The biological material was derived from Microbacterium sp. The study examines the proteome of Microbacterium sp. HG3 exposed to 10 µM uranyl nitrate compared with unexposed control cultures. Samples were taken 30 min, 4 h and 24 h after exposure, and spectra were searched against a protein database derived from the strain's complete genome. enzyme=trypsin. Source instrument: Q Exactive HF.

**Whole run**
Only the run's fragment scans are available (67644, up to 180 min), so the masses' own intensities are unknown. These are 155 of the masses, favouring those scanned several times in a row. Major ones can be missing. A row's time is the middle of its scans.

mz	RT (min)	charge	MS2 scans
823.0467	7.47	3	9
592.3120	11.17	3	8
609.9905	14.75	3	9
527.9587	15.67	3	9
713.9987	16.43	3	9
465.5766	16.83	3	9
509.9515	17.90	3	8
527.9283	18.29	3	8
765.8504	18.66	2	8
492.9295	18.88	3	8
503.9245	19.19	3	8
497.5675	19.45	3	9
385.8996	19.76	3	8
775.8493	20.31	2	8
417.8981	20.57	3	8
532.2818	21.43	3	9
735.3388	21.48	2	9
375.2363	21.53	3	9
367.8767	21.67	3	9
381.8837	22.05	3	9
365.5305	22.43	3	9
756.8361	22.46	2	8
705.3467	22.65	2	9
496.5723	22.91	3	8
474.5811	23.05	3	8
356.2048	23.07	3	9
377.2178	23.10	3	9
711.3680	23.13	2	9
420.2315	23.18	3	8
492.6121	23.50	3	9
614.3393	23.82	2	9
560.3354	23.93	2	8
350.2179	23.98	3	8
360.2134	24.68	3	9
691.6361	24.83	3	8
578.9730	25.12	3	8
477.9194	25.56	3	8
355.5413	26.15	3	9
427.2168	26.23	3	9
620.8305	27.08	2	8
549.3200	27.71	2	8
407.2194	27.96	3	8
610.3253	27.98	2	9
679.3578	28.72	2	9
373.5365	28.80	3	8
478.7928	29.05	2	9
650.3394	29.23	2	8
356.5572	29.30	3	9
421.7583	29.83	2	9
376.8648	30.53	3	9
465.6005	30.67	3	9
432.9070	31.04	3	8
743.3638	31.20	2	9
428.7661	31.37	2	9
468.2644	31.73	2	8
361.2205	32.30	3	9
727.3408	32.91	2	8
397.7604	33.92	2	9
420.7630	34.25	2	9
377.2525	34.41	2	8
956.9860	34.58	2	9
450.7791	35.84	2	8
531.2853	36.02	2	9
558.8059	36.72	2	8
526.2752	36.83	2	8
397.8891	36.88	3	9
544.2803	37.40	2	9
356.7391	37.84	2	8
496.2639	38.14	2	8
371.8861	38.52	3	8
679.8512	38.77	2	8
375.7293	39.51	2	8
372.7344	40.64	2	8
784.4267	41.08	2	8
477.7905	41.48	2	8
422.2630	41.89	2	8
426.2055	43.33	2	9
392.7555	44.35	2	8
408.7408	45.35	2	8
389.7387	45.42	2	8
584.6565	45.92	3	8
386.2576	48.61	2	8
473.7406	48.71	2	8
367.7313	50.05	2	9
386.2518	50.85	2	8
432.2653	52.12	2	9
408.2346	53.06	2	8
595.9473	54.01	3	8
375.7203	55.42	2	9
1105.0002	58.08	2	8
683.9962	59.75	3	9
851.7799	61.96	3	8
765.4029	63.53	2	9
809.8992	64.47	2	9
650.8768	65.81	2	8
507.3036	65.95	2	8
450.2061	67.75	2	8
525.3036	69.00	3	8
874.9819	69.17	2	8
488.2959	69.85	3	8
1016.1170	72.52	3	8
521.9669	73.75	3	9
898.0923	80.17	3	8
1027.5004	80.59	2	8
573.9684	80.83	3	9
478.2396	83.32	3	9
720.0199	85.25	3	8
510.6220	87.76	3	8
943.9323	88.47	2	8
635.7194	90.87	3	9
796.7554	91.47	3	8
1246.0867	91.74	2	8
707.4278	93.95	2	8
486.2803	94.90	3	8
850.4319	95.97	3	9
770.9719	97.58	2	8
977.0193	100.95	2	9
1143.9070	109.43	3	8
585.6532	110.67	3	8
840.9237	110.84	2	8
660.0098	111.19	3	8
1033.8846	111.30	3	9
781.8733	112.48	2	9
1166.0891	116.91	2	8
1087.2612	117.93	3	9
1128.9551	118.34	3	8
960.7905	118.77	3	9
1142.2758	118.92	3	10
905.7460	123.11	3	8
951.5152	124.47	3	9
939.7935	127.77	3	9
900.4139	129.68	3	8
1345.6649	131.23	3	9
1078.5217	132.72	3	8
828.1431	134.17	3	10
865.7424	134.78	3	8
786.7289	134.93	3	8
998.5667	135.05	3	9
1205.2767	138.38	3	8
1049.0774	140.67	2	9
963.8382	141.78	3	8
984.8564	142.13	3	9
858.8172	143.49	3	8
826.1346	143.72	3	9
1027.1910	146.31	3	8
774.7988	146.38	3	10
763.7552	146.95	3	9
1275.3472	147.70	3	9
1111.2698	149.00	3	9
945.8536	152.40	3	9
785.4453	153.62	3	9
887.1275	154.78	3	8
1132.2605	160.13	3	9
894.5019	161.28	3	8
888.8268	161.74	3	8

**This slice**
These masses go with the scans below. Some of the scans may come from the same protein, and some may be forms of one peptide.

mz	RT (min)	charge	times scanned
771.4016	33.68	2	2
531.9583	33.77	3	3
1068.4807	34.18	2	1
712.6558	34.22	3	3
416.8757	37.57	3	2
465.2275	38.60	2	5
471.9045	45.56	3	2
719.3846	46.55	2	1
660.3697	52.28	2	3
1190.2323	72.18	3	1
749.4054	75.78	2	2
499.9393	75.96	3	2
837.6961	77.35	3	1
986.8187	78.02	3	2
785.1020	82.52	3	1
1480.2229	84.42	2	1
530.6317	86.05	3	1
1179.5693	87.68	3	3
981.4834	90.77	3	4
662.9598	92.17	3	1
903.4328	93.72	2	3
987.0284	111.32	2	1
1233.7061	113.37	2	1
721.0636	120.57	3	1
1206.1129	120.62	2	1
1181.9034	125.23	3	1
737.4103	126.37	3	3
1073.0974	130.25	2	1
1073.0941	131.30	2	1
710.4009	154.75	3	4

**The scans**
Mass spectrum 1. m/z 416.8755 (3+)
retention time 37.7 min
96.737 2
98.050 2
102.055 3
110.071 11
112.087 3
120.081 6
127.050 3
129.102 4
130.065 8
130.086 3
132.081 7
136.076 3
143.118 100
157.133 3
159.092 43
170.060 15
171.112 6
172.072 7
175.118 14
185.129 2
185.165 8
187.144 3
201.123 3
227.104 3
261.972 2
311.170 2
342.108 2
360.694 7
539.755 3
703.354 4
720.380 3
Possible identities:
#1 GIWGDPERYR: 0.90
Assigned peaks:
96.737 2 unknown
98.050 2 unknown
102.055 3 immonium E
110.071 11 unknown
112.087 3 immonium R-NH3
120.081 6 unknown
127.050 3 unknown
129.102 4 unknown
130.065 8 unknown
130.086 3 unknown
132.081 7 unknown
136.076 3 immonium Y
143.118 100 a2
157.133 3 unknown
159.092 43 immonium W
170.060 15 unknown
171.112 6 b2
172.072 7 unknown
175.118 14 y1
185.129 2 unknown
185.165 8 unknown
187.144 3 unknown
201.123 3 unknown
227.104 3 internal PE
261.972 2 unknown
311.170 2 unknown
342.108 2 unknown
360.694 7 y5++
539.755 3 y8++
703.354 4 y5-NH3
720.380 3 y5

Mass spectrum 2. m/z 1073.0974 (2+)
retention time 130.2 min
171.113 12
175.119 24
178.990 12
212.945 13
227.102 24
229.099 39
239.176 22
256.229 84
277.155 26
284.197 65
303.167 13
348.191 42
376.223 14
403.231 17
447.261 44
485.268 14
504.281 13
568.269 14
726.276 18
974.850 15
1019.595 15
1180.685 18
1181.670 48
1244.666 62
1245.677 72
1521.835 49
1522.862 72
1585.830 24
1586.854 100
Possible identities:
#1 VAIYLPMIPEAIASM(ox)LAVAR: 0.65
#2 VALYLPMIPEAIASM(ox)LAVAR: 0.20
Leucine and isoleucine cannot be told apart here.
Assigned peaks (first sequence):
171.113 12 b2
175.119 24 y1
178.990 12 unknown
212.945 13 unknown
227.102 24 unknown
229.099 39 unknown
239.176 22 unknown
256.229 84 unknown
277.155 26 unknown
284.197 65 b3
303.167 13 unknown
348.191 42 internal AIY
376.223 14 unknown
403.231 17 unknown
447.261 44 b4
485.268 14 unknown
504.281 13 unknown
568.269 14 unknown
726.276 18 unknown
974.850 15 unknown
1019.595 15 unknown
1180.685 18 unknown
1181.670 48 unknown
1244.666 62 y12
1245.677 72 y12 isotope
1521.835 49 unknown
1522.862 72 unknown
1585.830 24 y15
1586.854 100 unknown

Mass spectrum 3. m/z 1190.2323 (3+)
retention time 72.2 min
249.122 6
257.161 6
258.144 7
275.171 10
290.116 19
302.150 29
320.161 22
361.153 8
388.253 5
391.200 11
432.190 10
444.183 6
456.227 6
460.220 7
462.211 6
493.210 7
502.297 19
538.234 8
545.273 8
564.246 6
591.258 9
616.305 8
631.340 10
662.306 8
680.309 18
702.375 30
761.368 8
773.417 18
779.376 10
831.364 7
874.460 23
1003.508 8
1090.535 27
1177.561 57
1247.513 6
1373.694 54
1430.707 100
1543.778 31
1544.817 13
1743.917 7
Possible identities:
#1 FTAAM(ox)AAVEATDPM(ox)RDDTVLGPVSSETAAENLQK: 0.99
Assigned peaks:
249.122 6 b2
257.161 6 y2-H2O
258.144 7 y2-NH3
275.171 10 y2
290.116 19 internal AAM(ox)
302.150 29 b3-H2O
320.161 22 b3
361.153 8 internal AAM(ox)A
388.253 5 y3
391.200 11 b4
432.190 10 unknown
444.183 6 unknown
456.227 6 unknown
460.220 7 unknown
462.211 6 unknown
493.210 7 unknown
502.297 19 y4
538.234 8 b5
545.273 8 b6-CH4SO
564.246 6 unknown
591.258 9 b6-H2O
616.305 8 b7-CH4SO
631.340 10 y5
662.306 8 b7-H2O
680.309 18 b7
702.375 30 y6
761.368 8 b8-H2O
773.417 18 y7
779.376 10 b8
831.364 7 unknown
874.460 23 y8
1003.508 8 y9
1090.535 27 y10
1177.561 57 y11
1247.513 6 unknown
1373.694 54 y13
1430.707 100 y14
1543.778 31 y15
1544.817 13 unknown
1743.917 7 y17

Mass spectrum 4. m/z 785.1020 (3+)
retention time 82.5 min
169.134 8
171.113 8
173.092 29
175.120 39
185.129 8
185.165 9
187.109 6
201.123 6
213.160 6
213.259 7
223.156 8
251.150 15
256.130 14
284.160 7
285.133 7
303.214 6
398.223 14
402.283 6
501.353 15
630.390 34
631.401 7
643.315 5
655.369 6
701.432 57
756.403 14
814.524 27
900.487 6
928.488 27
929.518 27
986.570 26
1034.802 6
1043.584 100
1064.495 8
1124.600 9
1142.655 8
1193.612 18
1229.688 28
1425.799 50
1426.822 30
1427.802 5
Possible identities:
#1 ATTGSLFHLPVSVGGDLAEVVKR: 0.99
Assigned peaks:
169.134 8 unknown
171.113 8 unknown
173.092 29 b2
175.120 39 y1
185.129 8 internal LA
185.165 9 unknown
187.109 6 internal VS
201.123 6 internal SL
213.160 6 unknown
213.259 7 unknown
223.156 8 internal HL-CO
251.150 15 internal HL
256.130 14 b3-H2O
284.160 7 internal PVS
285.133 7 internal FH
303.214 6 y2
398.223 14 unknown
402.283 6 y3
501.353 15 y4
630.390 34 y5
631.401 7 unknown
643.315 5 unknown
655.369 6 unknown
701.432 57 y6
756.403 14 unknown
814.524 27 y7
900.487 6 unknown
928.488 27 b9
929.518 27 unknown
986.570 26 y9
1034.802 6 unknown
1043.584 100 y10
1064.495 8 unknown
1124.600 9 b11
1142.655 8 y11
1193.612 18 unknown
1229.688 28 y12
1425.799 50 y14
1426.822 30 unknown
1427.802 5 unknown

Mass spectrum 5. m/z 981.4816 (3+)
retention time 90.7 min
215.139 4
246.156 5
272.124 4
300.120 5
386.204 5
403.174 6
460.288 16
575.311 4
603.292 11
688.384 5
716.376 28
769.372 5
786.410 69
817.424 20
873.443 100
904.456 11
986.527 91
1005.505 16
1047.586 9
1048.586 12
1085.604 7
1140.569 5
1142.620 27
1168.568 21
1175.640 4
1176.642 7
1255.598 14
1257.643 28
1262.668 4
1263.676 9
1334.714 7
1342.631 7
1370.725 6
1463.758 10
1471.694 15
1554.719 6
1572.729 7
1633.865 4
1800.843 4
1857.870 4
Possible identities:
#1 RMDSLLTSTYSSETLDGVLSPNDTLAR: 0.50
#2 RMDSILTSTYSSETLDGVLSPNDTLAR: 0.50
Leucine and isoleucine cannot be told apart here.
Assigned peaks (first sequence):
215.139 4 internal LT
246.156 5 y2
272.124 4 internal DGV
300.120 5 unknown
386.204 5 unknown
403.174 6 b3
460.288 16 y4
575.311 4 y5
603.292 11 b5
688.384 5 a6
716.376 28 b6
769.372 5 unknown
786.410 69 y7
817.424 20 b7
873.443 100 y8
904.456 11 b8
986.527 91 y9
1005.505 16 b9
1047.586 9 unknown
1048.586 12 unknown
1085.604 7 y10
1140.569 5 a10
1142.620 27 y11
1168.568 21 b10
1175.640 4 unknown
1176.642 7 unknown
1255.598 14 b11
1257.643 28 y12
1262.668 4 unknown
1263.676 9 unknown
1334.714 7 unknown
1342.631 7 b12
1370.725 6 y13
1463.758 10 unknown
1471.694 15 unknown
1554.719 6 b14-H2O
1572.729 7 b14
1633.865 4 unknown
1800.843 4 b16
1857.870 4 b17
Apparently also in the isolation window: NTLGIEASGAPYVDLATLR, 2+, precursor 981.02. Ions: 386.204 b4 | 1047.586 y9 | 1175.640 y11 | 1262.668 y12

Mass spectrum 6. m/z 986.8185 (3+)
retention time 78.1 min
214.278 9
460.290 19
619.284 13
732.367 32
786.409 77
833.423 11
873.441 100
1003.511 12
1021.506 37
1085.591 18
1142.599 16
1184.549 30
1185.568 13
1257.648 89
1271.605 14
Possible identities:
#1 RM(ox)DSLLTSTYSSETLDGVLSPNDTLAR: 0.45
#2 RM(ox)DSILTSTYSSETLDGVLSPNDTLAR: 0.45
Leucine and isoleucine cannot be told apart here.
Assigned peaks (first sequence):
214.278 9 unknown
460.290 19 y4
619.284 13 b5
732.367 32 b6
786.409 77 y7
833.423 11 b7
873.441 100 y8
1003.511 12 unknown
1021.506 37 b9
1085.591 18 y10
1142.599 16 y11
1184.549 30 b10
1185.568 13 unknown
1257.648 89 y12
1271.605 14 b11

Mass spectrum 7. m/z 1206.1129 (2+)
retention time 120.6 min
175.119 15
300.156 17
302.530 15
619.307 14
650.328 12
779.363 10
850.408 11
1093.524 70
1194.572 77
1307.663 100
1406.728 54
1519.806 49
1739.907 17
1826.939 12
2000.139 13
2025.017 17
Possible identities:
#1 DALSPTSGYLVLTGSVAEAAEGFR: 0.99
Assigned peaks:
175.119 15 y1
300.156 17 b3
302.530 15 unknown
619.307 14 internal PTSGYL
650.328 12 y6
779.363 10 y7
850.408 11 y8
1093.524 70 y11
1194.572 77 y12
1307.663 100 y13
1406.728 54 y14
1519.806 49 y15
1739.907 17 y17
1826.939 12 y18
2000.139 13 unknown
2025.017 17 y20

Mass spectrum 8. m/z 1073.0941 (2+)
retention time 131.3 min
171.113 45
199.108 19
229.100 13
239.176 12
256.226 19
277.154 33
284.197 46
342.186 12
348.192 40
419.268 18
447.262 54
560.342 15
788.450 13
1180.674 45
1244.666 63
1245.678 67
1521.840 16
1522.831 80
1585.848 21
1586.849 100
Possible identities:
#1 VAIYLPMIPEAIASM(ox)LAVAR: 0.65
#2 VALYLPMIPEAIASM(ox)LAVAR: 0.20
Leucine and isoleucine cannot be told apart here.
Assigned peaks (first sequence):
171.113 45 b2
199.108 19 unknown
229.100 13 unknown
239.176 12 unknown
256.226 19 unknown
277.154 33 unknown
284.197 46 b3
342.186 12 internal LPM
348.192 40 internal AIY
419.268 18 a4
447.262 54 b4
560.342 15 b5
788.450 13 b7
1180.674 45 y12-CH4SO
1244.666 63 y12
1245.678 67 y12 isotope
1521.840 16 y15-CH4SO
1522.831 80 unknown
1585.848 21 y15
1586.849 100 unknown

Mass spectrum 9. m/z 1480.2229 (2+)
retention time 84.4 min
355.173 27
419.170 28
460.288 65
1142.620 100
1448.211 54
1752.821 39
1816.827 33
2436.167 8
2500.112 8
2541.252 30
Possible identities:
#1 RM(ox)DSLLTSTYSSETLDGVLSPNDTLAR picked at isotope +1: 0.30
#2 RM(ox)DSILTSTYSSETLDGVLSPNDTLAR picked at isotope +1: 0.30
Leucine and isoleucine cannot be told apart here.
Assigned peaks (first sequence):
355.173 27 b3-CH4SO
419.170 28 b3
460.288 65 y4
1142.620 100 y11
1448.211 54 unknown
1752.821 39 b16-CH4SO
1816.827 33 b16
2436.167 8 y23-NH3
2500.112 8 unknown
2541.252 30 unknown

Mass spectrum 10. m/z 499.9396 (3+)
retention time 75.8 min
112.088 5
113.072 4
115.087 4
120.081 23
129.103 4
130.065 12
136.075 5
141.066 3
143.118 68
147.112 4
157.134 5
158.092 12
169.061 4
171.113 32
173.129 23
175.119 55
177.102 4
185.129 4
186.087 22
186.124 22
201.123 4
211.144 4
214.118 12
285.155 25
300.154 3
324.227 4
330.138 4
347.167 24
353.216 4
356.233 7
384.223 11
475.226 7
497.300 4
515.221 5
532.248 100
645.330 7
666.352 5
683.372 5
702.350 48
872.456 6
Possible identities:
#1 VANVLEGLGIGQGDR: 0.99
Assigned peaks:
112.088 5 immonium R-NH3
113.072 4 unknown
115.087 4 unknown
120.081 23 unknown
129.103 4 unknown
130.065 12 unknown
136.075 5 unknown
141.066 3 unknown
143.118 68 a2
147.112 4 unknown
157.134 5 unknown
158.092 12 y1-NH3
169.061 4 unknown
171.113 32 b2
173.129 23 unknown
175.119 55 y1
177.102 4 unknown
185.129 4 unknown
186.087 22 internal AN
186.124 22 internal NV-CO
201.123 4 unknown
211.144 4 unknown
214.118 12 internal NV
285.155 25 b3
300.154 3 internal LEG
324.227 4 unknown
330.138 4 y3-NH3
347.167 24 y3
353.216 4 unknown
356.233 7 unknown
384.223 11 b4
475.226 7 y4
497.300 4 unknown
515.221 5 y5-NH3
532.248 100 y5
645.330 7 y6
666.352 5 b7-NH3
683.372 5 b7
702.350 48 y7
872.456 6 y9

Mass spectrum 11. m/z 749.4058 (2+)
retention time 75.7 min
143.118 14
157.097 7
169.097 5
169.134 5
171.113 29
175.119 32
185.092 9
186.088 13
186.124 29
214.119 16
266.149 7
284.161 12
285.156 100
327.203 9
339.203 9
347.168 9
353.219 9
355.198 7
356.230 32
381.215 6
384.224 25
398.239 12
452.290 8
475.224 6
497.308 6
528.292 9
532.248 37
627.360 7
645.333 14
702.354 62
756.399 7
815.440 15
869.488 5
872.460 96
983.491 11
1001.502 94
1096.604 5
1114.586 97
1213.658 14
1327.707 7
The same neutral mass as scan 10, in a different charge state and at about the same time. The peaks in common include that scan's b4, y1, y3, y4, y5, y6, y7 and y9.
Possible identities:
#1 VANVLEGLGIGQGDR: 0.99
Assigned peaks:
143.118 14 a2
157.097 7 unknown
169.097 5 unknown
169.134 5 unknown
171.113 29 b2
175.119 32 y1
185.092 9 unknown
186.088 13 internal AN
186.124 29 internal NV-CO
214.119 16 internal NV
266.149 7 unknown
284.161 12 unknown
285.156 100 b3
327.203 9 internal NVL
339.203 9 unknown
347.168 9 y3
353.219 9 unknown
355.198 7 unknown
356.230 32 a4
381.215 6 unknown
384.224 25 b4
398.239 12 internal ANVL
452.290 8 unknown
475.224 6 y4
497.308 6 b5
528.292 9 unknown
532.248 37 y5
627.360 7 unknown
645.333 14 y6
702.354 62 y7
756.399 7 unknown
815.440 15 y8
869.488 5 unknown
872.460 96 y9
983.491 11 y10-H2O
1001.502 94 y10
1096.604 5 unknown
1114.586 97 y11
1213.658 14 y12
1327.707 7 y13

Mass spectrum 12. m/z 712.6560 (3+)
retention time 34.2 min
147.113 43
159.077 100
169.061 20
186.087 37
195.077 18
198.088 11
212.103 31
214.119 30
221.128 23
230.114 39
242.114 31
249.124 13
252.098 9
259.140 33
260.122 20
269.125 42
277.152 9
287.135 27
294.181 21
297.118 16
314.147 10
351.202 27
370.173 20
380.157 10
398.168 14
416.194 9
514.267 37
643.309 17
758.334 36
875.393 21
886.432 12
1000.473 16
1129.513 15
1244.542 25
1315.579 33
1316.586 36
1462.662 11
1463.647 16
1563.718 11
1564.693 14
Possible identities:
#1 TGTQGQTFADENKDEYGFK: 0.99
Assigned peaks:
147.113 43 y1
159.077 100 b2
169.061 20 unknown
186.087 37 internal QG
195.077 18 unknown
198.088 11 unknown
212.103 31 internal TQ-H2O
214.119 30 unknown
221.128 23 unknown
230.114 39 internal TQ
242.114 31 b3-H2O
249.124 13 y4-NH3++
252.098 9 unknown
259.140 33 unknown
260.122 20 b3
269.125 42 internal GTQ-H2O
277.152 9 y2-NH3
287.135 27 internal GTQ
294.181 21 y2
297.118 16 unknown
314.147 10 internal QGQ
351.202 27 y3
370.173 20 b4-H2O
380.157 10 unknown
398.168 14 unknown
416.194 9 unknown
514.267 37 y4
643.309 17 y5
758.334 36 y6
875.393 21 b9-NH3
886.432 12 y7
1000.473 16 y8
1129.513 15 y9
1244.542 25 y10
1315.579 33 y11
1316.586 36 y11 isotope
1462.662 11 y12
1463.647 16 unknown
1563.718 11 unknown
1564.693 14 unknown

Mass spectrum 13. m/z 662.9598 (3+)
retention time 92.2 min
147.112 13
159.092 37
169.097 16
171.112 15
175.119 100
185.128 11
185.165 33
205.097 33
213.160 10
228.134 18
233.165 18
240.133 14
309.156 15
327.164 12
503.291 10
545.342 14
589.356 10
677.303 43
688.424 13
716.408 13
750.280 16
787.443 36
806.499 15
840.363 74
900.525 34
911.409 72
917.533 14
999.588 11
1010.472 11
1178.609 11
Possible identities:
#1 WFDDGELNVAYNC(cam)LDR: 0.90
Assigned peaks:
147.112 13 unknown
159.092 37 immonium W
169.097 16 unknown
171.112 15 internal VA
175.119 100 y1
185.128 11 unknown
185.165 33 unknown
205.097 33 unknown
213.160 10 unknown
228.134 18 internal LN
233.165 18 unknown
240.133 14 unknown
309.156 15 unknown
327.164 12 unknown
503.291 10 unknown
545.342 14 unknown
589.356 10 unknown
677.303 43 y5
688.424 13 unknown
716.408 13 unknown
750.280 16 b6
787.443 36 unknown
806.499 15 unknown
840.363 74 y6
900.525 34 unknown
911.409 72 y7
917.533 14 unknown
999.588 11 unknown
1010.472 11 y8
1178.609 11 unknown

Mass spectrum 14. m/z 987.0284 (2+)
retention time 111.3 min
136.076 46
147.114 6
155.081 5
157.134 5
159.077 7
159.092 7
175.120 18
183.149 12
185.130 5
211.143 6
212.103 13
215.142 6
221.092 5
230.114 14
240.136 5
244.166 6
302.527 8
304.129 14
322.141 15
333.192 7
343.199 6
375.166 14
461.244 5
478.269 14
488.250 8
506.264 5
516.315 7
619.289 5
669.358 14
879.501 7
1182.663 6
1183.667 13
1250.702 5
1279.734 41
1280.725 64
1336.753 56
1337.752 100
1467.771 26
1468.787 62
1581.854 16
Possible identities:
#1 YGTALMGPPVIELDEVLR: 0.90
Assigned peaks:
136.076 46 immonium Y
147.114 6 unknown
155.081 5 unknown
157.134 5 unknown
159.077 7 unknown
159.092 7 unknown
175.120 18 y1
183.149 12 unknown
185.130 5 unknown
211.143 6 unknown
212.103 13 internal GTA-H2O
215.142 6 unknown
221.092 5 b2
230.114 14 internal GTA
240.136 5 unknown
244.166 6 unknown
302.527 8 unknown
304.129 14 b3-H2O
322.141 15 b3
333.192 7 unknown
343.199 6 internal GTAL
375.166 14 b4-H2O
461.244 5 unknown
478.269 14 a5
488.250 8 b5-H2O
506.264 5 b5
516.315 7 y4
619.289 5 b6-H2O
669.358 14 unknown
879.501 7 unknown
1182.663 6 y10
1183.667 13 unknown
1250.702 5 unknown
1279.734 41 y11
1280.725 64 unknown
1336.753 56 y12
1337.752 100 unknown
1467.771 26 y13
1468.787 62 unknown
1581.854 16 unknown

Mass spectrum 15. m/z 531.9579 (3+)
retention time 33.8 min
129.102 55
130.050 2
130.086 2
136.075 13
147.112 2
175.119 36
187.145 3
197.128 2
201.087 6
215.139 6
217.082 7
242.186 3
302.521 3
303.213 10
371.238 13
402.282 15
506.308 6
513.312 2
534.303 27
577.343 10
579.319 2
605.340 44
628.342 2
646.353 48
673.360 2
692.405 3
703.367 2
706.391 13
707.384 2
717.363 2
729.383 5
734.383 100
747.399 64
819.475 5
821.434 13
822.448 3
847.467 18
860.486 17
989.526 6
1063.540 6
Possible identities:
#1 RITYAELTDEVKR: 0.99
Assigned peaks:
129.102 55 unknown
130.050 2 unknown
130.086 2 unknown
136.075 13 immonium Y
147.112 2 unknown
175.119 36 y1
187.145 3 internal IT-CO
197.128 2 internal IT-H2O
201.087 6 internal AE
215.139 6 internal IT
217.082 7 internal TD
242.186 3 unknown
302.521 3 unknown
303.213 10 y2
371.238 13 b3
402.282 15 y3
506.308 6 a4
513.312 2 y4-H2O
534.303 27 b4
577.343 10 a5
579.319 2 unknown
605.340 44 b5
628.342 2 y5-H2O
646.353 48 y5
673.360 2 unknown
692.405 3 unknown
703.367 2 unknown
706.391 13 a6
707.384 2 unknown
717.363 2 b6-NH3
729.383 5 y6-H2O
734.383 100 b6
747.399 64 y6
819.475 5 a7
821.434 13 unknown
822.448 3 unknown
847.467 18 b7
860.486 17 y7
989.526 6 y8
1063.540 6 b9

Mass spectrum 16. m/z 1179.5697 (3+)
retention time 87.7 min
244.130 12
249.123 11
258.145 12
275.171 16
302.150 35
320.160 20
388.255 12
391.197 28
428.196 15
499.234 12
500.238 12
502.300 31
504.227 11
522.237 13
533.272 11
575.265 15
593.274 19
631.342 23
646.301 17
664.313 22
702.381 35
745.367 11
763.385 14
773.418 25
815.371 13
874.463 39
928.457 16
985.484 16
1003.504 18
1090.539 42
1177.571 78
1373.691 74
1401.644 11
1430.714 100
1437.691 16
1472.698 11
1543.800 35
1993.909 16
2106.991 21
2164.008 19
Against scan 3, the neutral mass is about 31.99 Da lighter. Recurring here: that scan's y7, y8, y9, y10, y11, y13, y14 and y15.
Possible identities:
#1 FTAAMAAVEATDPMRDDTVLGPVSSETAAENLQK: 0.99
Assigned peaks:
244.130 12 internal TAA
249.123 11 b2
258.145 12 y2-NH3
275.171 16 y2
302.150 35 b3-H2O
320.160 20 b3
388.255 12 y3
391.197 28 b4
428.196 15 unknown
499.234 12 unknown
500.238 12 internal PVSSE
502.300 31 y4
504.227 11 b5-H2O
522.237 13 b5
533.272 11 unknown
575.265 15 b6-H2O
593.274 19 b6
631.342 23 y5
646.301 17 b7-H2O
664.313 22 b7
702.381 35 y6
745.367 11 b8-H2O
763.385 14 b8
773.418 25 y7
815.371 13 unknown
874.463 39 y8
928.457 16 unknown
985.484 16 unknown
1003.504 18 y9
1090.539 42 y10
1177.571 78 y11
1373.691 74 y13
1401.644 11 unknown
1430.714 100 y14
1437.691 16 unknown
1472.698 11 unknown
1543.800 35 y15
1993.909 16 b19
2106.991 21 b20
2164.008 19 b21

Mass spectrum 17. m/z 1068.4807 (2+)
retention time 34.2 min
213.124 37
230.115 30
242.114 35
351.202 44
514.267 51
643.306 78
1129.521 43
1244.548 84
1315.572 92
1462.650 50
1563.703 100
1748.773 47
The same neutral mass as scan 12, at another charge and at about the same time. Recurring here: scan 12's y3, y4, y5, y9, y10, y11 and y12.
Possible identities:
#1 TGTQGQTFADENKDEYGFK: 0.99
Assigned peaks:
213.124 37 unknown
230.115 30 internal TQ
242.114 35 b3-H2O
351.202 44 y3
514.267 51 y4
643.306 78 y5
1129.521 43 y9
1244.548 84 y10
1315.572 92 y11
1462.650 50 y12
1563.703 100 y13
1748.773 47 y15

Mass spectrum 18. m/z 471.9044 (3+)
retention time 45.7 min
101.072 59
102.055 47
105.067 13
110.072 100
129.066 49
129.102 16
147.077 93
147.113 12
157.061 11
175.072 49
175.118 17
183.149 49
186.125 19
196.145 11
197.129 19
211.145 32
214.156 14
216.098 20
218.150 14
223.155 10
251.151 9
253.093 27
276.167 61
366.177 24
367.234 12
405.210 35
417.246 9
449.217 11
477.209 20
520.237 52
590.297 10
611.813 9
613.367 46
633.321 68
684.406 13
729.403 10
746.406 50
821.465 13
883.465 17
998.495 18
Possible identities:
#1 SSQIDHLLDETR: 0.99
Assigned peaks:
101.072 59 immonium Q
102.055 47 immonium E
105.067 13 unknown
110.072 100 immonium H
129.066 49 unknown
129.102 16 unknown
147.077 93 a2
147.113 12 unknown
157.061 11 b2-H2O
175.072 49 b2
175.118 17 y1
183.149 49 unknown
186.125 19 unknown
196.145 11 unknown
197.129 19 unknown
211.145 32 unknown
214.156 14 unknown
216.098 20 internal SQ
218.150 14 unknown
223.155 10 internal HL-CO
251.151 9 internal HL
253.093 27 internal DH
276.167 61 y2
366.177 24 internal IDH
367.234 12 unknown
405.210 35 y3
417.246 9 unknown
449.217 11 unknown
477.209 20 unknown
520.237 52 y4
590.297 10 unknown
611.813 9 y10-NH3++
613.367 46 unknown
633.321 68 y5
684.406 13 unknown
729.403 10 unknown
746.406 50 y6
821.465 13 unknown
883.465 17 y7
998.495 18 y8
Apparently also in the isolation window: LPLVGIHAPVAQAK, 3+, precursor 471.96. Ions: 147.113 y1 | 211.145 b2 | 218.150 y2 | 417.246 y4 | 613.367 y6 | 684.406 y7 | 821.465 y8

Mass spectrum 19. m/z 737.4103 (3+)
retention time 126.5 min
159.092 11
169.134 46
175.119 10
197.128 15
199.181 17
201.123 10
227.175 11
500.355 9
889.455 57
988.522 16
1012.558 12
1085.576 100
Possible identities:
#1 LLFPNWQLLPVGGC(cam)DLVIR: 0.90
Assigned peaks:
159.092 11 immonium W
169.134 46 internal PV-CO
175.119 10 y1
197.128 15 internal PV
199.181 17 a2
201.123 10 unknown
227.175 11 b2
500.355 9 y4
889.455 57 y8
988.522 16 y9
1012.558 12 b8
1085.576 100 y10

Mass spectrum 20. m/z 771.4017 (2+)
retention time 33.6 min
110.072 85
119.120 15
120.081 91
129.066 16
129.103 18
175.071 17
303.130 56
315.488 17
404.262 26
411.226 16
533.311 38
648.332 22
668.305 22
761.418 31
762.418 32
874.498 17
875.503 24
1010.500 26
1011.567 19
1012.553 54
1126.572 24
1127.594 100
Against scan 18, this peptide measures about 128.10 Da heavier. The peaks in common include scan 18's b2. Moved by the same mass: scan 18's y2 to 404.262 (y3 here), y3 to 533.311 (y4 here), y4 to 648.332 (y5 here), y5 to 761.418 (y6 here), y6 to 874.498 (y7 here).
Possible identities:
#1 SSQIDHLLDETRK: 0.99
Assigned peaks:
110.072 85 immonium H
119.120 15 unknown
120.081 91 unknown
129.066 16 unknown
129.103 18 y1-H2O
175.071 17 b2
303.130 56 b3
315.488 17 unknown
404.262 26 y3
411.226 16 unknown
533.311 38 y4
648.332 22 y5
668.305 22 b6
761.418 31 y6
762.418 32 unknown
874.498 17 y7
875.503 24 unknown
1010.500 26 unknown
1011.567 19 y8
1012.553 54 unknown
1126.572 24 y9
1127.594 100 unknown

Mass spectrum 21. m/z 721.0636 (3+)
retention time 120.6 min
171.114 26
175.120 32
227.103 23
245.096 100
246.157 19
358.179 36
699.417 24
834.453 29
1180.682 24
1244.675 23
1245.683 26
Possible identities:
#1 VAIYLPM(ox)IPEAIASM(ox)LAVAR: 0.65
#2 VALYLPM(ox)IPEAIASM(ox)LAVAR: 0.20
Leucine and isoleucine cannot be told apart here.
Assigned peaks (first sequence):
171.114 26 b2
175.120 32 y1
227.103 23 unknown
245.096 100 unknown
246.157 19 y2
358.179 36 internal LPM(ox)
699.417 24 y7-CH4SO
834.453 29 y8
1180.682 24 y12-CH4SO
1244.675 23 y12
1245.683 26 y12 isotope

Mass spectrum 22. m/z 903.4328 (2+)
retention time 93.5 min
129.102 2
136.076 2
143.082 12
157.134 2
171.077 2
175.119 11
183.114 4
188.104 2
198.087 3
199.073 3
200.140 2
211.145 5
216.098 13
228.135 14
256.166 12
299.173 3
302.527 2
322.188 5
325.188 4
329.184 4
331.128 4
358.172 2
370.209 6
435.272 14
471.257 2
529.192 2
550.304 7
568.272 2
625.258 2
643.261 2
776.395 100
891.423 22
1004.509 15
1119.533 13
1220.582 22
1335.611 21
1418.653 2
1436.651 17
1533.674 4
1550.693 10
Possible identities:
#1 AALNTDTDLDPEDLFR: 0.99
Assigned peaks:
129.102 2 unknown
136.076 2 unknown
143.082 12 b2
157.134 2 unknown
171.077 2 unknown
175.119 11 y1
183.114 4 unknown
188.104 2 internal NT-CO
198.087 3 internal NT-H2O
199.073 3 unknown
200.140 2 internal LN-CO
211.145 5 unknown
216.098 13 internal NT
228.135 14 internal LN
256.166 12 b3
299.173 3 internal ALN
302.527 2 unknown
322.188 5 y2
325.188 4 unknown
329.184 4 internal LNT
331.128 4 internal NTD
358.172 2 unknown
370.209 6 b4
435.272 14 y3
471.257 2 b5
529.192 2 unknown
550.304 7 y4
568.272 2 b6-H2O
625.258 2 unknown
643.261 2 unknown
776.395 100 y6
891.423 22 y7
1004.509 15 y8
1119.533 13 y9
1220.582 22 y10
1335.611 21 y11
1418.653 2 y12-H2O
1436.651 17 y12
1533.674 4 y13-NH3
1550.693 10 y13

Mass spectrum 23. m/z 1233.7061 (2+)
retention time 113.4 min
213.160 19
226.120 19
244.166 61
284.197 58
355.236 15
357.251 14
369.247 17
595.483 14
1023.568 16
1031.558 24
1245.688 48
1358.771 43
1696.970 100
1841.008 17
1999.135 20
Possible identities:
#1 LVALAGTGSPQILTLSANSLAMLPK: 0.90
Assigned peaks:
213.160 19 b2
226.120 19 internal PQ
244.166 61 y2
284.197 58 b3
355.236 15 internal QIL
357.251 14 y3
369.247 17 unknown
595.483 14 unknown
1023.568 16 unknown
1031.558 24 y10
1245.688 48 y12
1358.771 43 y13
1696.970 100 y16
1841.008 17 y18
1999.135 20 unknown

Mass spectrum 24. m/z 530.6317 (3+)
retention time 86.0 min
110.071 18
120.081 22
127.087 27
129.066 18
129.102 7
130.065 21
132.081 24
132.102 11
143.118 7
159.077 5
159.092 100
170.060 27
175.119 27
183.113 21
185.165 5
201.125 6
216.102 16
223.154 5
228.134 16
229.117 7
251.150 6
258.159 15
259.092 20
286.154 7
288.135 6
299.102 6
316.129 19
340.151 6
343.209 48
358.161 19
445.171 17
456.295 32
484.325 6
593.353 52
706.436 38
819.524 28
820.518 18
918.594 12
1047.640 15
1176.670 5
Possible identities:
#1 GAVWEEVIIHLPAR: 0.99
Assigned peaks:
110.071 18 immonium H
120.081 22 unknown
127.087 27 unknown
129.066 18 b2
129.102 7 unknown
130.065 21 unknown
132.081 24 unknown
132.102 11 unknown
143.118 7 unknown
159.077 5 unknown
159.092 100 immonium W
170.060 27 unknown
175.119 27 y1
183.113 21 unknown
185.165 5 unknown
201.125 6 internal EV-CO
216.102 16 unknown
223.154 5 internal IH-CO
228.134 16 b3
229.117 7 internal EV
251.150 6 internal IH
258.159 15 internal VW-CO
259.092 20 internal EE
286.154 7 internal VW
288.135 6 internal WE-CO
299.102 6 unknown
316.129 19 internal WE
340.151 6 internal EEV-H2O
343.209 48 y3
358.161 19 internal EEV
445.171 17 internal WEE
456.295 32 y4
484.325 6 unknown
593.353 52 y5
706.436 38 y6
819.524 28 y7
820.518 18 unknown
918.594 12 y8
1047.640 15 y9
1176.670 5 y10

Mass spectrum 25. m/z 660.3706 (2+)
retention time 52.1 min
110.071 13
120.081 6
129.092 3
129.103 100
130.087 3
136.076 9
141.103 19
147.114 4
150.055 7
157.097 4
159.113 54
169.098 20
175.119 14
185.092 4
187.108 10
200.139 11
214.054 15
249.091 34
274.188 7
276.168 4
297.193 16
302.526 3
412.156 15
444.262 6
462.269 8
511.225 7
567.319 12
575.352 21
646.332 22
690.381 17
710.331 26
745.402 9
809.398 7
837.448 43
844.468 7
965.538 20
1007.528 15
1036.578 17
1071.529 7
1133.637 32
Possible identities:
#1 SVPAKFDLSSLR: 0.99
Assigned peaks:
110.071 13 unknown
120.081 6 immonium F
129.092 3 unknown
129.103 100 unknown
130.087 3 unknown
136.076 9 unknown
141.103 19 unknown
147.114 4 unknown
150.055 7 unknown
157.097 4 unknown
159.113 54 a2
169.098 20 b2-H2O
175.119 14 y1
185.092 4 unknown
187.108 10 b2
200.139 11 internal AK
214.054 15 unknown
249.091 34 unknown
274.188 7 unknown
276.168 4 unknown
297.193 16 internal PAK
302.526 3 unknown
412.156 15 unknown
444.262 6 y4-H2O
462.269 8 y4
511.225 7 unknown
567.319 12 y10++
575.352 21 y5
646.332 22 unknown
690.381 17 y6
710.331 26 unknown
745.402 9 unknown
809.398 7 unknown
837.448 43 y7
844.468 7 unknown
965.538 20 y8
1007.528 15 unknown
1036.578 17 y9
1071.529 7 unknown
1133.637 32 y10
Apparently also in the isolation window: TM(ox)YVVPFSM(ox)GR, 2+, precursor 660.31. Ions: 249.091 b2 | 412.156 b3 | 511.225 b4 | 710.331 y6 | 809.398 y7 | 1071.529 y9

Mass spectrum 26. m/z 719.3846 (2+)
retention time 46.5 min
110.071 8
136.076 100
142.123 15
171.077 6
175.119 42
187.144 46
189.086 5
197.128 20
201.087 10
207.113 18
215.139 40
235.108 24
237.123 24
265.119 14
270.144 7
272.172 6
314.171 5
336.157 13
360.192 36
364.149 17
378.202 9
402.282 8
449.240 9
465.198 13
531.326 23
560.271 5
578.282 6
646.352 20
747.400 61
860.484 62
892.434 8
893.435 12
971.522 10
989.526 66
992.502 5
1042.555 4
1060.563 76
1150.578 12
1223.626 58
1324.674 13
Compared with scan 15, the neutral mass is about 156.10 Da lighter. The peaks in common include scan 15's y1, y3, y5, y6, y7 and y8. Moved by the same mass: that scan's b3 to 215.139 (b2 here), b4 to 378.202 (b3 here), b5 to 449.240 (b4 here), b6 to 578.282 (b5 here).
Possible identities:
#1 ITYAELTDEVKR: 0.99
Assigned peaks:
110.071 8 unknown
136.076 100 immonium Y
142.123 15 unknown
171.077 6 unknown
175.119 42 y1
187.144 46 a2
189.086 5 unknown
197.128 20 b2-H2O
201.087 10 internal AE
207.113 18 internal YA-CO
215.139 40 b2
235.108 24 internal YA
237.123 24 internal TY-CO
265.119 14 internal TY
270.144 7 unknown
272.172 6 unknown
314.171 5 internal AEL
336.157 13 internal TYA
360.192 36 b3-H2O
364.149 17 internal YAE
378.202 9 b3
402.282 8 y3
449.240 9 b4
465.198 13 internal TYAE
531.326 23 y4
560.271 5 b5-H2O
578.282 6 b5
646.352 20 y5
747.400 61 y6
860.484 62 y7
892.434 8 unknown
893.435 12 unknown
971.522 10 y8-H2O
989.526 66 y8
992.502 5 unknown
1042.555 4 y9-H2O
1060.563 76 y9
1150.578 12 unknown
1223.626 58 y10
1324.674 13 y11

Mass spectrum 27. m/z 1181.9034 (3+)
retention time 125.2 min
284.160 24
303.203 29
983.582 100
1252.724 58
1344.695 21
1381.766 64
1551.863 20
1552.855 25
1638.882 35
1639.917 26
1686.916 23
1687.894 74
Possible identities:
#1 LTSASAWDAFYGGDFHEPWTYGVPELLIDGVK picked at isotope +2: 0.60
Assigned peaks:
284.160 24 b3-H2O
303.203 29 y3
983.582 100 y9
1252.724 58 unknown
1344.695 21 unknown
1381.766 64 unknown
1551.863 20 unknown
1552.855 25 unknown
1638.882 35 unknown
1639.917 26 unknown
1686.916 23 y15
1687.894 74 unknown

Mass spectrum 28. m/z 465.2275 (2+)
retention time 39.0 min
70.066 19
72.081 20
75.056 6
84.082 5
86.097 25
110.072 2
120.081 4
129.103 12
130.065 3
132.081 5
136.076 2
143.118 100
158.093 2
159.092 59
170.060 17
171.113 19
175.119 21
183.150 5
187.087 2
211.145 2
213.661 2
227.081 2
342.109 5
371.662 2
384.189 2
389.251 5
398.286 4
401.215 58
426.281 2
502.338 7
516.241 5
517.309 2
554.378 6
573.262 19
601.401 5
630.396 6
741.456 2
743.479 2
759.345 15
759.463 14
Against scan 1, the neutral mass is about 319.16 Da lighter. The peaks in common include scan 1's b2 and y1. Shifted by that mass: scan 1's y5 to 401.215 (y3 here).
Possible identities:
#1 GIWGDPER: 0.99
Assigned peaks:
70.066 19 immonium P
72.081 20 unknown
75.056 6 unknown
84.082 5 unknown
86.097 25 immonium L/I
110.072 2 unknown
120.081 4 unknown
129.103 12 unknown
130.065 3 unknown
132.081 5 unknown
136.076 2 unknown
143.118 100 a2
158.093 2 y1-NH3
159.092 59 immonium W
170.060 17 unknown
171.113 19 b2
175.119 21 y1
183.150 5 unknown
187.087 2 unknown
211.145 2 unknown
213.661 2 unknown
227.081 2 unknown
342.109 5 unknown
371.662 2 y6-NH3++
384.189 2 y3-NH3
389.251 5 unknown
398.286 4 unknown
401.215 58 y3
426.281 2 unknown
502.338 7 unknown
516.241 5 y4
517.309 2 unknown
554.378 6 unknown
573.262 19 y5
601.401 5 unknown
630.396 6 unknown
741.456 2 unknown
743.479 2 unknown
759.345 15 y6
759.463 14 unknown

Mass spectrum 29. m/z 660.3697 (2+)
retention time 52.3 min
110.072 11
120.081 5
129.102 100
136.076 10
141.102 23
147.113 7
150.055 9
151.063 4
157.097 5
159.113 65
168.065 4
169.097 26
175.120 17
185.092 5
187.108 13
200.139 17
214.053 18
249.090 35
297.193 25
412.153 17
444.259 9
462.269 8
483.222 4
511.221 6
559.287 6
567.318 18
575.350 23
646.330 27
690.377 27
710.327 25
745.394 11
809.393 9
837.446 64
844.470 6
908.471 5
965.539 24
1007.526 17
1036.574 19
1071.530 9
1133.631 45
The same precursor as scan 25 and at about the same time. The peaks in common include scan 25's y4, y5, y6, y7, y8, y9, y10 and y10++.
Possible identities:
#1 SVPAKFDLSSLR: 0.99
Assigned peaks:
110.072 11 unknown
120.081 5 immonium F
129.102 100 unknown
136.076 10 unknown
141.102 23 unknown
147.113 7 unknown
150.055 9 unknown
151.063 4 unknown
157.097 5 unknown
159.113 65 a2
168.065 4 unknown
169.097 26 b2-H2O
175.120 17 y1
185.092 5 unknown
187.108 13 b2
200.139 17 internal AK
214.053 18 unknown
249.090 35 unknown
297.193 25 internal PAK
412.153 17 unknown
444.259 9 y4-H2O
462.269 8 y4
483.222 4 unknown
511.221 6 unknown
559.287 6 internal PAKFD
567.318 18 y10++
575.350 23 y5
646.330 27 unknown
690.377 27 y6
710.327 25 unknown
745.394 11 b7
809.393 9 unknown
837.446 64 y7
844.470 6 unknown
908.471 5 unknown
965.539 24 y8
1007.526 17 unknown
1036.574 19 y9
1071.530 9 unknown
1133.631 45 y10
Apparently also in the isolation window: TM(ox)YVVPFSM(ox)GR, 2+, precursor 660.31. Ions: 249.090 b2 | 412.153 b3 | 511.221 b4 | 710.327 y6 | 809.393 y7 | 908.471 y8 | 1071.530 y9

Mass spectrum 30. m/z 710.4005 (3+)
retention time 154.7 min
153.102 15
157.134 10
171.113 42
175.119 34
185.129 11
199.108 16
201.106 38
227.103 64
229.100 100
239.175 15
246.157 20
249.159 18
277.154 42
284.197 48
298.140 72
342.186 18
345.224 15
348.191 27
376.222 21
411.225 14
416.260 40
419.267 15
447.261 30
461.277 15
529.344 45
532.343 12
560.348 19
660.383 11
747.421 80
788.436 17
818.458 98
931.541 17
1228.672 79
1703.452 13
Possible identities:
#1 VAIYLPMIPEAIASMLAVAR: 0.75
#2 VALYLPMIPEAIASMLAVAR: 0.25
Leucine and isoleucine cannot be told apart here.
Assigned peaks (first sequence):
153.102 15 b2-H2O
157.134 10 internal AI-CO
171.113 42 b2
175.119 34 y1
185.129 11 internal AI
199.108 16 internal PE-CO
201.106 38 internal PM-CO
227.103 64 internal PE
229.100 100 internal PM
239.175 15 unknown
246.157 20 y2
249.159 18 internal IY-CO
277.154 42 internal IY
284.197 48 b3
298.140 72 internal PEA
342.186 18 internal LPM
345.224 15 y3
348.191 27 internal AIY
376.222 21 unknown
411.225 14 internal IPEA
416.260 40 y4
419.267 15 a4
447.261 30 b4
461.277 15 internal AIYL
529.344 45 y5
532.343 12 unknown
560.348 19 b5
660.383 11 y6
747.421 80 y7
788.436 17 b7
818.458 98 y8
931.541 17 y9
1228.672 79 y12
1703.452 13 unknown

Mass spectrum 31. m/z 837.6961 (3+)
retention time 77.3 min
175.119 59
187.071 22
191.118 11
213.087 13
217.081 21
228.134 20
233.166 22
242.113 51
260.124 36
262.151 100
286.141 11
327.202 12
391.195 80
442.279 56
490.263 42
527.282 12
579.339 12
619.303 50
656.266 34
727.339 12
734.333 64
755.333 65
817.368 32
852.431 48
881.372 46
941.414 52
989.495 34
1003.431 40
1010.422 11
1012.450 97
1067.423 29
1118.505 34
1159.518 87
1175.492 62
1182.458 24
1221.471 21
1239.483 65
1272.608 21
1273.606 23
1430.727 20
Possible identities:
#1 DTSQSHVWAFLGDGEM(ox)DEVESR: 0.99
Assigned peaks:
175.119 59 y1
187.071 22 internal GE
191.118 11 unknown
213.087 13 unknown
217.081 21 b2
228.134 20 unknown
233.166 22 unknown
242.113 51 unknown
260.124 36 unknown
262.151 100 y2
286.141 11 internal LGD
327.202 12 unknown
391.195 80 y3
442.279 56 unknown
490.263 42 y4
527.282 12 unknown
579.339 12 unknown
619.303 50 y5
656.266 34 b6
727.339 12 a7
734.333 64 y6
755.333 65 b7
817.368 32 y7-CH4SO
852.431 48 unknown
881.372 46 y7
941.414 52 b8
989.495 34 unknown
1003.431 40 y9-CH4SO
1010.422 11 y8
1012.450 97 b9
1067.423 29 y9
1118.505 34 unknown
1159.518 87 b10
1175.492 62 unknown
1182.458 24 y10
1221.471 21 y11-H2O
1239.483 65 y11
1272.608 21 b11
1273.606 23 b11 isotope
1430.727 20 unknown

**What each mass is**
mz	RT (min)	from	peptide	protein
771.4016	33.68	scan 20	SSQIDHLLDETRK	acs
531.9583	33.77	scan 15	RITYAELTDEVKR	acs
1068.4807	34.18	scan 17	TGTQGQTFADENKDEYGFK	-
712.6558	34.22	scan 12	TGTQGQTFADENKDEYGFK	-
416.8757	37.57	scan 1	GIWGDPERYR	acs
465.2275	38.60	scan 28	GIWGDPER	acs
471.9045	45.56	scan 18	SSQIDHLLDETR	acs
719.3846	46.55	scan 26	ITYAELTDEVKR	acs
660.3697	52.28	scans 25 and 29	SVPAKFDLSSLR	acs
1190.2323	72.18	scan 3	FTAAM(ox)AAVEATDPM(ox)RDDTVLGPVSSETAAENLQK	-
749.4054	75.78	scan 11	VANVLEGLGIGQGDR	acs
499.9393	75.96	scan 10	VANVLEGLGIGQGDR	acs
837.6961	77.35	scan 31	DTSQSHVWAFLGDGEM(ox)DEVESR	-
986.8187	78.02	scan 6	RM(ox)DSLLTSTYSSETLDGVLSPNDTLAR (I or L uncertain)	-
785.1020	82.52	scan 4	ATTGSLFHLPVSVGGDLAEVVKR	-
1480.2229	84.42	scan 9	RM(ox)DSLLTSTYSSETLDGVLSPNDTLAR picked at isotope +1 (only a guess)	-
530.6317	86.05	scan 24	GAVWEEVIIHLPAR	DEAD/DEAH box helicase (A0ACD4BAP0)
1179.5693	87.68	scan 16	FTAAMAAVEATDPMRDDTVLGPVSSETAAENLQK	-
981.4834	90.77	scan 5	RMDSLLTSTYSSETLDGVLSPNDTLAR (I or L uncertain)	-
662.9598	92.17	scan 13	WFDDGELNVAYNC(cam)LDR	acs
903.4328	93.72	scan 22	AALNTDTDLDPEDLFR	-
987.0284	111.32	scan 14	YGTALMGPPVIELDEVLR	-
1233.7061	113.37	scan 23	LVALAGTGSPQILTLSANSLAMLPK	-
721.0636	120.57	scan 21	VAIYLPM(ox)IPEAIASM(ox)LAVAR (I or L uncertain)	acs
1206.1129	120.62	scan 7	DALSPTSGYLVLTGSVAEAAEGFR	-
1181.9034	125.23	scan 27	LTSASAWDAFYGGDFHEPWTYGVPELLIDGVK picked at isotope +2 (uncertain)	-
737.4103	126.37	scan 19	LLFPNWQLLPVGGC(cam)DLVIR	-
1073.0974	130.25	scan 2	VAIYLPMIPEAIASM(ox)LAVAR (I or L uncertain)	acs
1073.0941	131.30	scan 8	VAIYLPMIPEAIASM(ox)LAVAR (I or L uncertain)	acs
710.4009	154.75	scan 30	VAIYLPMIPEAIASMLAVAR (I or L uncertain)	acs

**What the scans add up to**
- Scans 1, 2, 8, 10, 11, 13, 15, 18, 20, 21, 25, 26, 28, 29 and 30: 10 peptides of Acetyl-coenzyme A synthetase (acs, A0AAJ5V8X6, Microbacterium maritypicum). These scans cover residues 2-14, 71-86, 109-156, 376-387 and 482-491 of its 655 residues.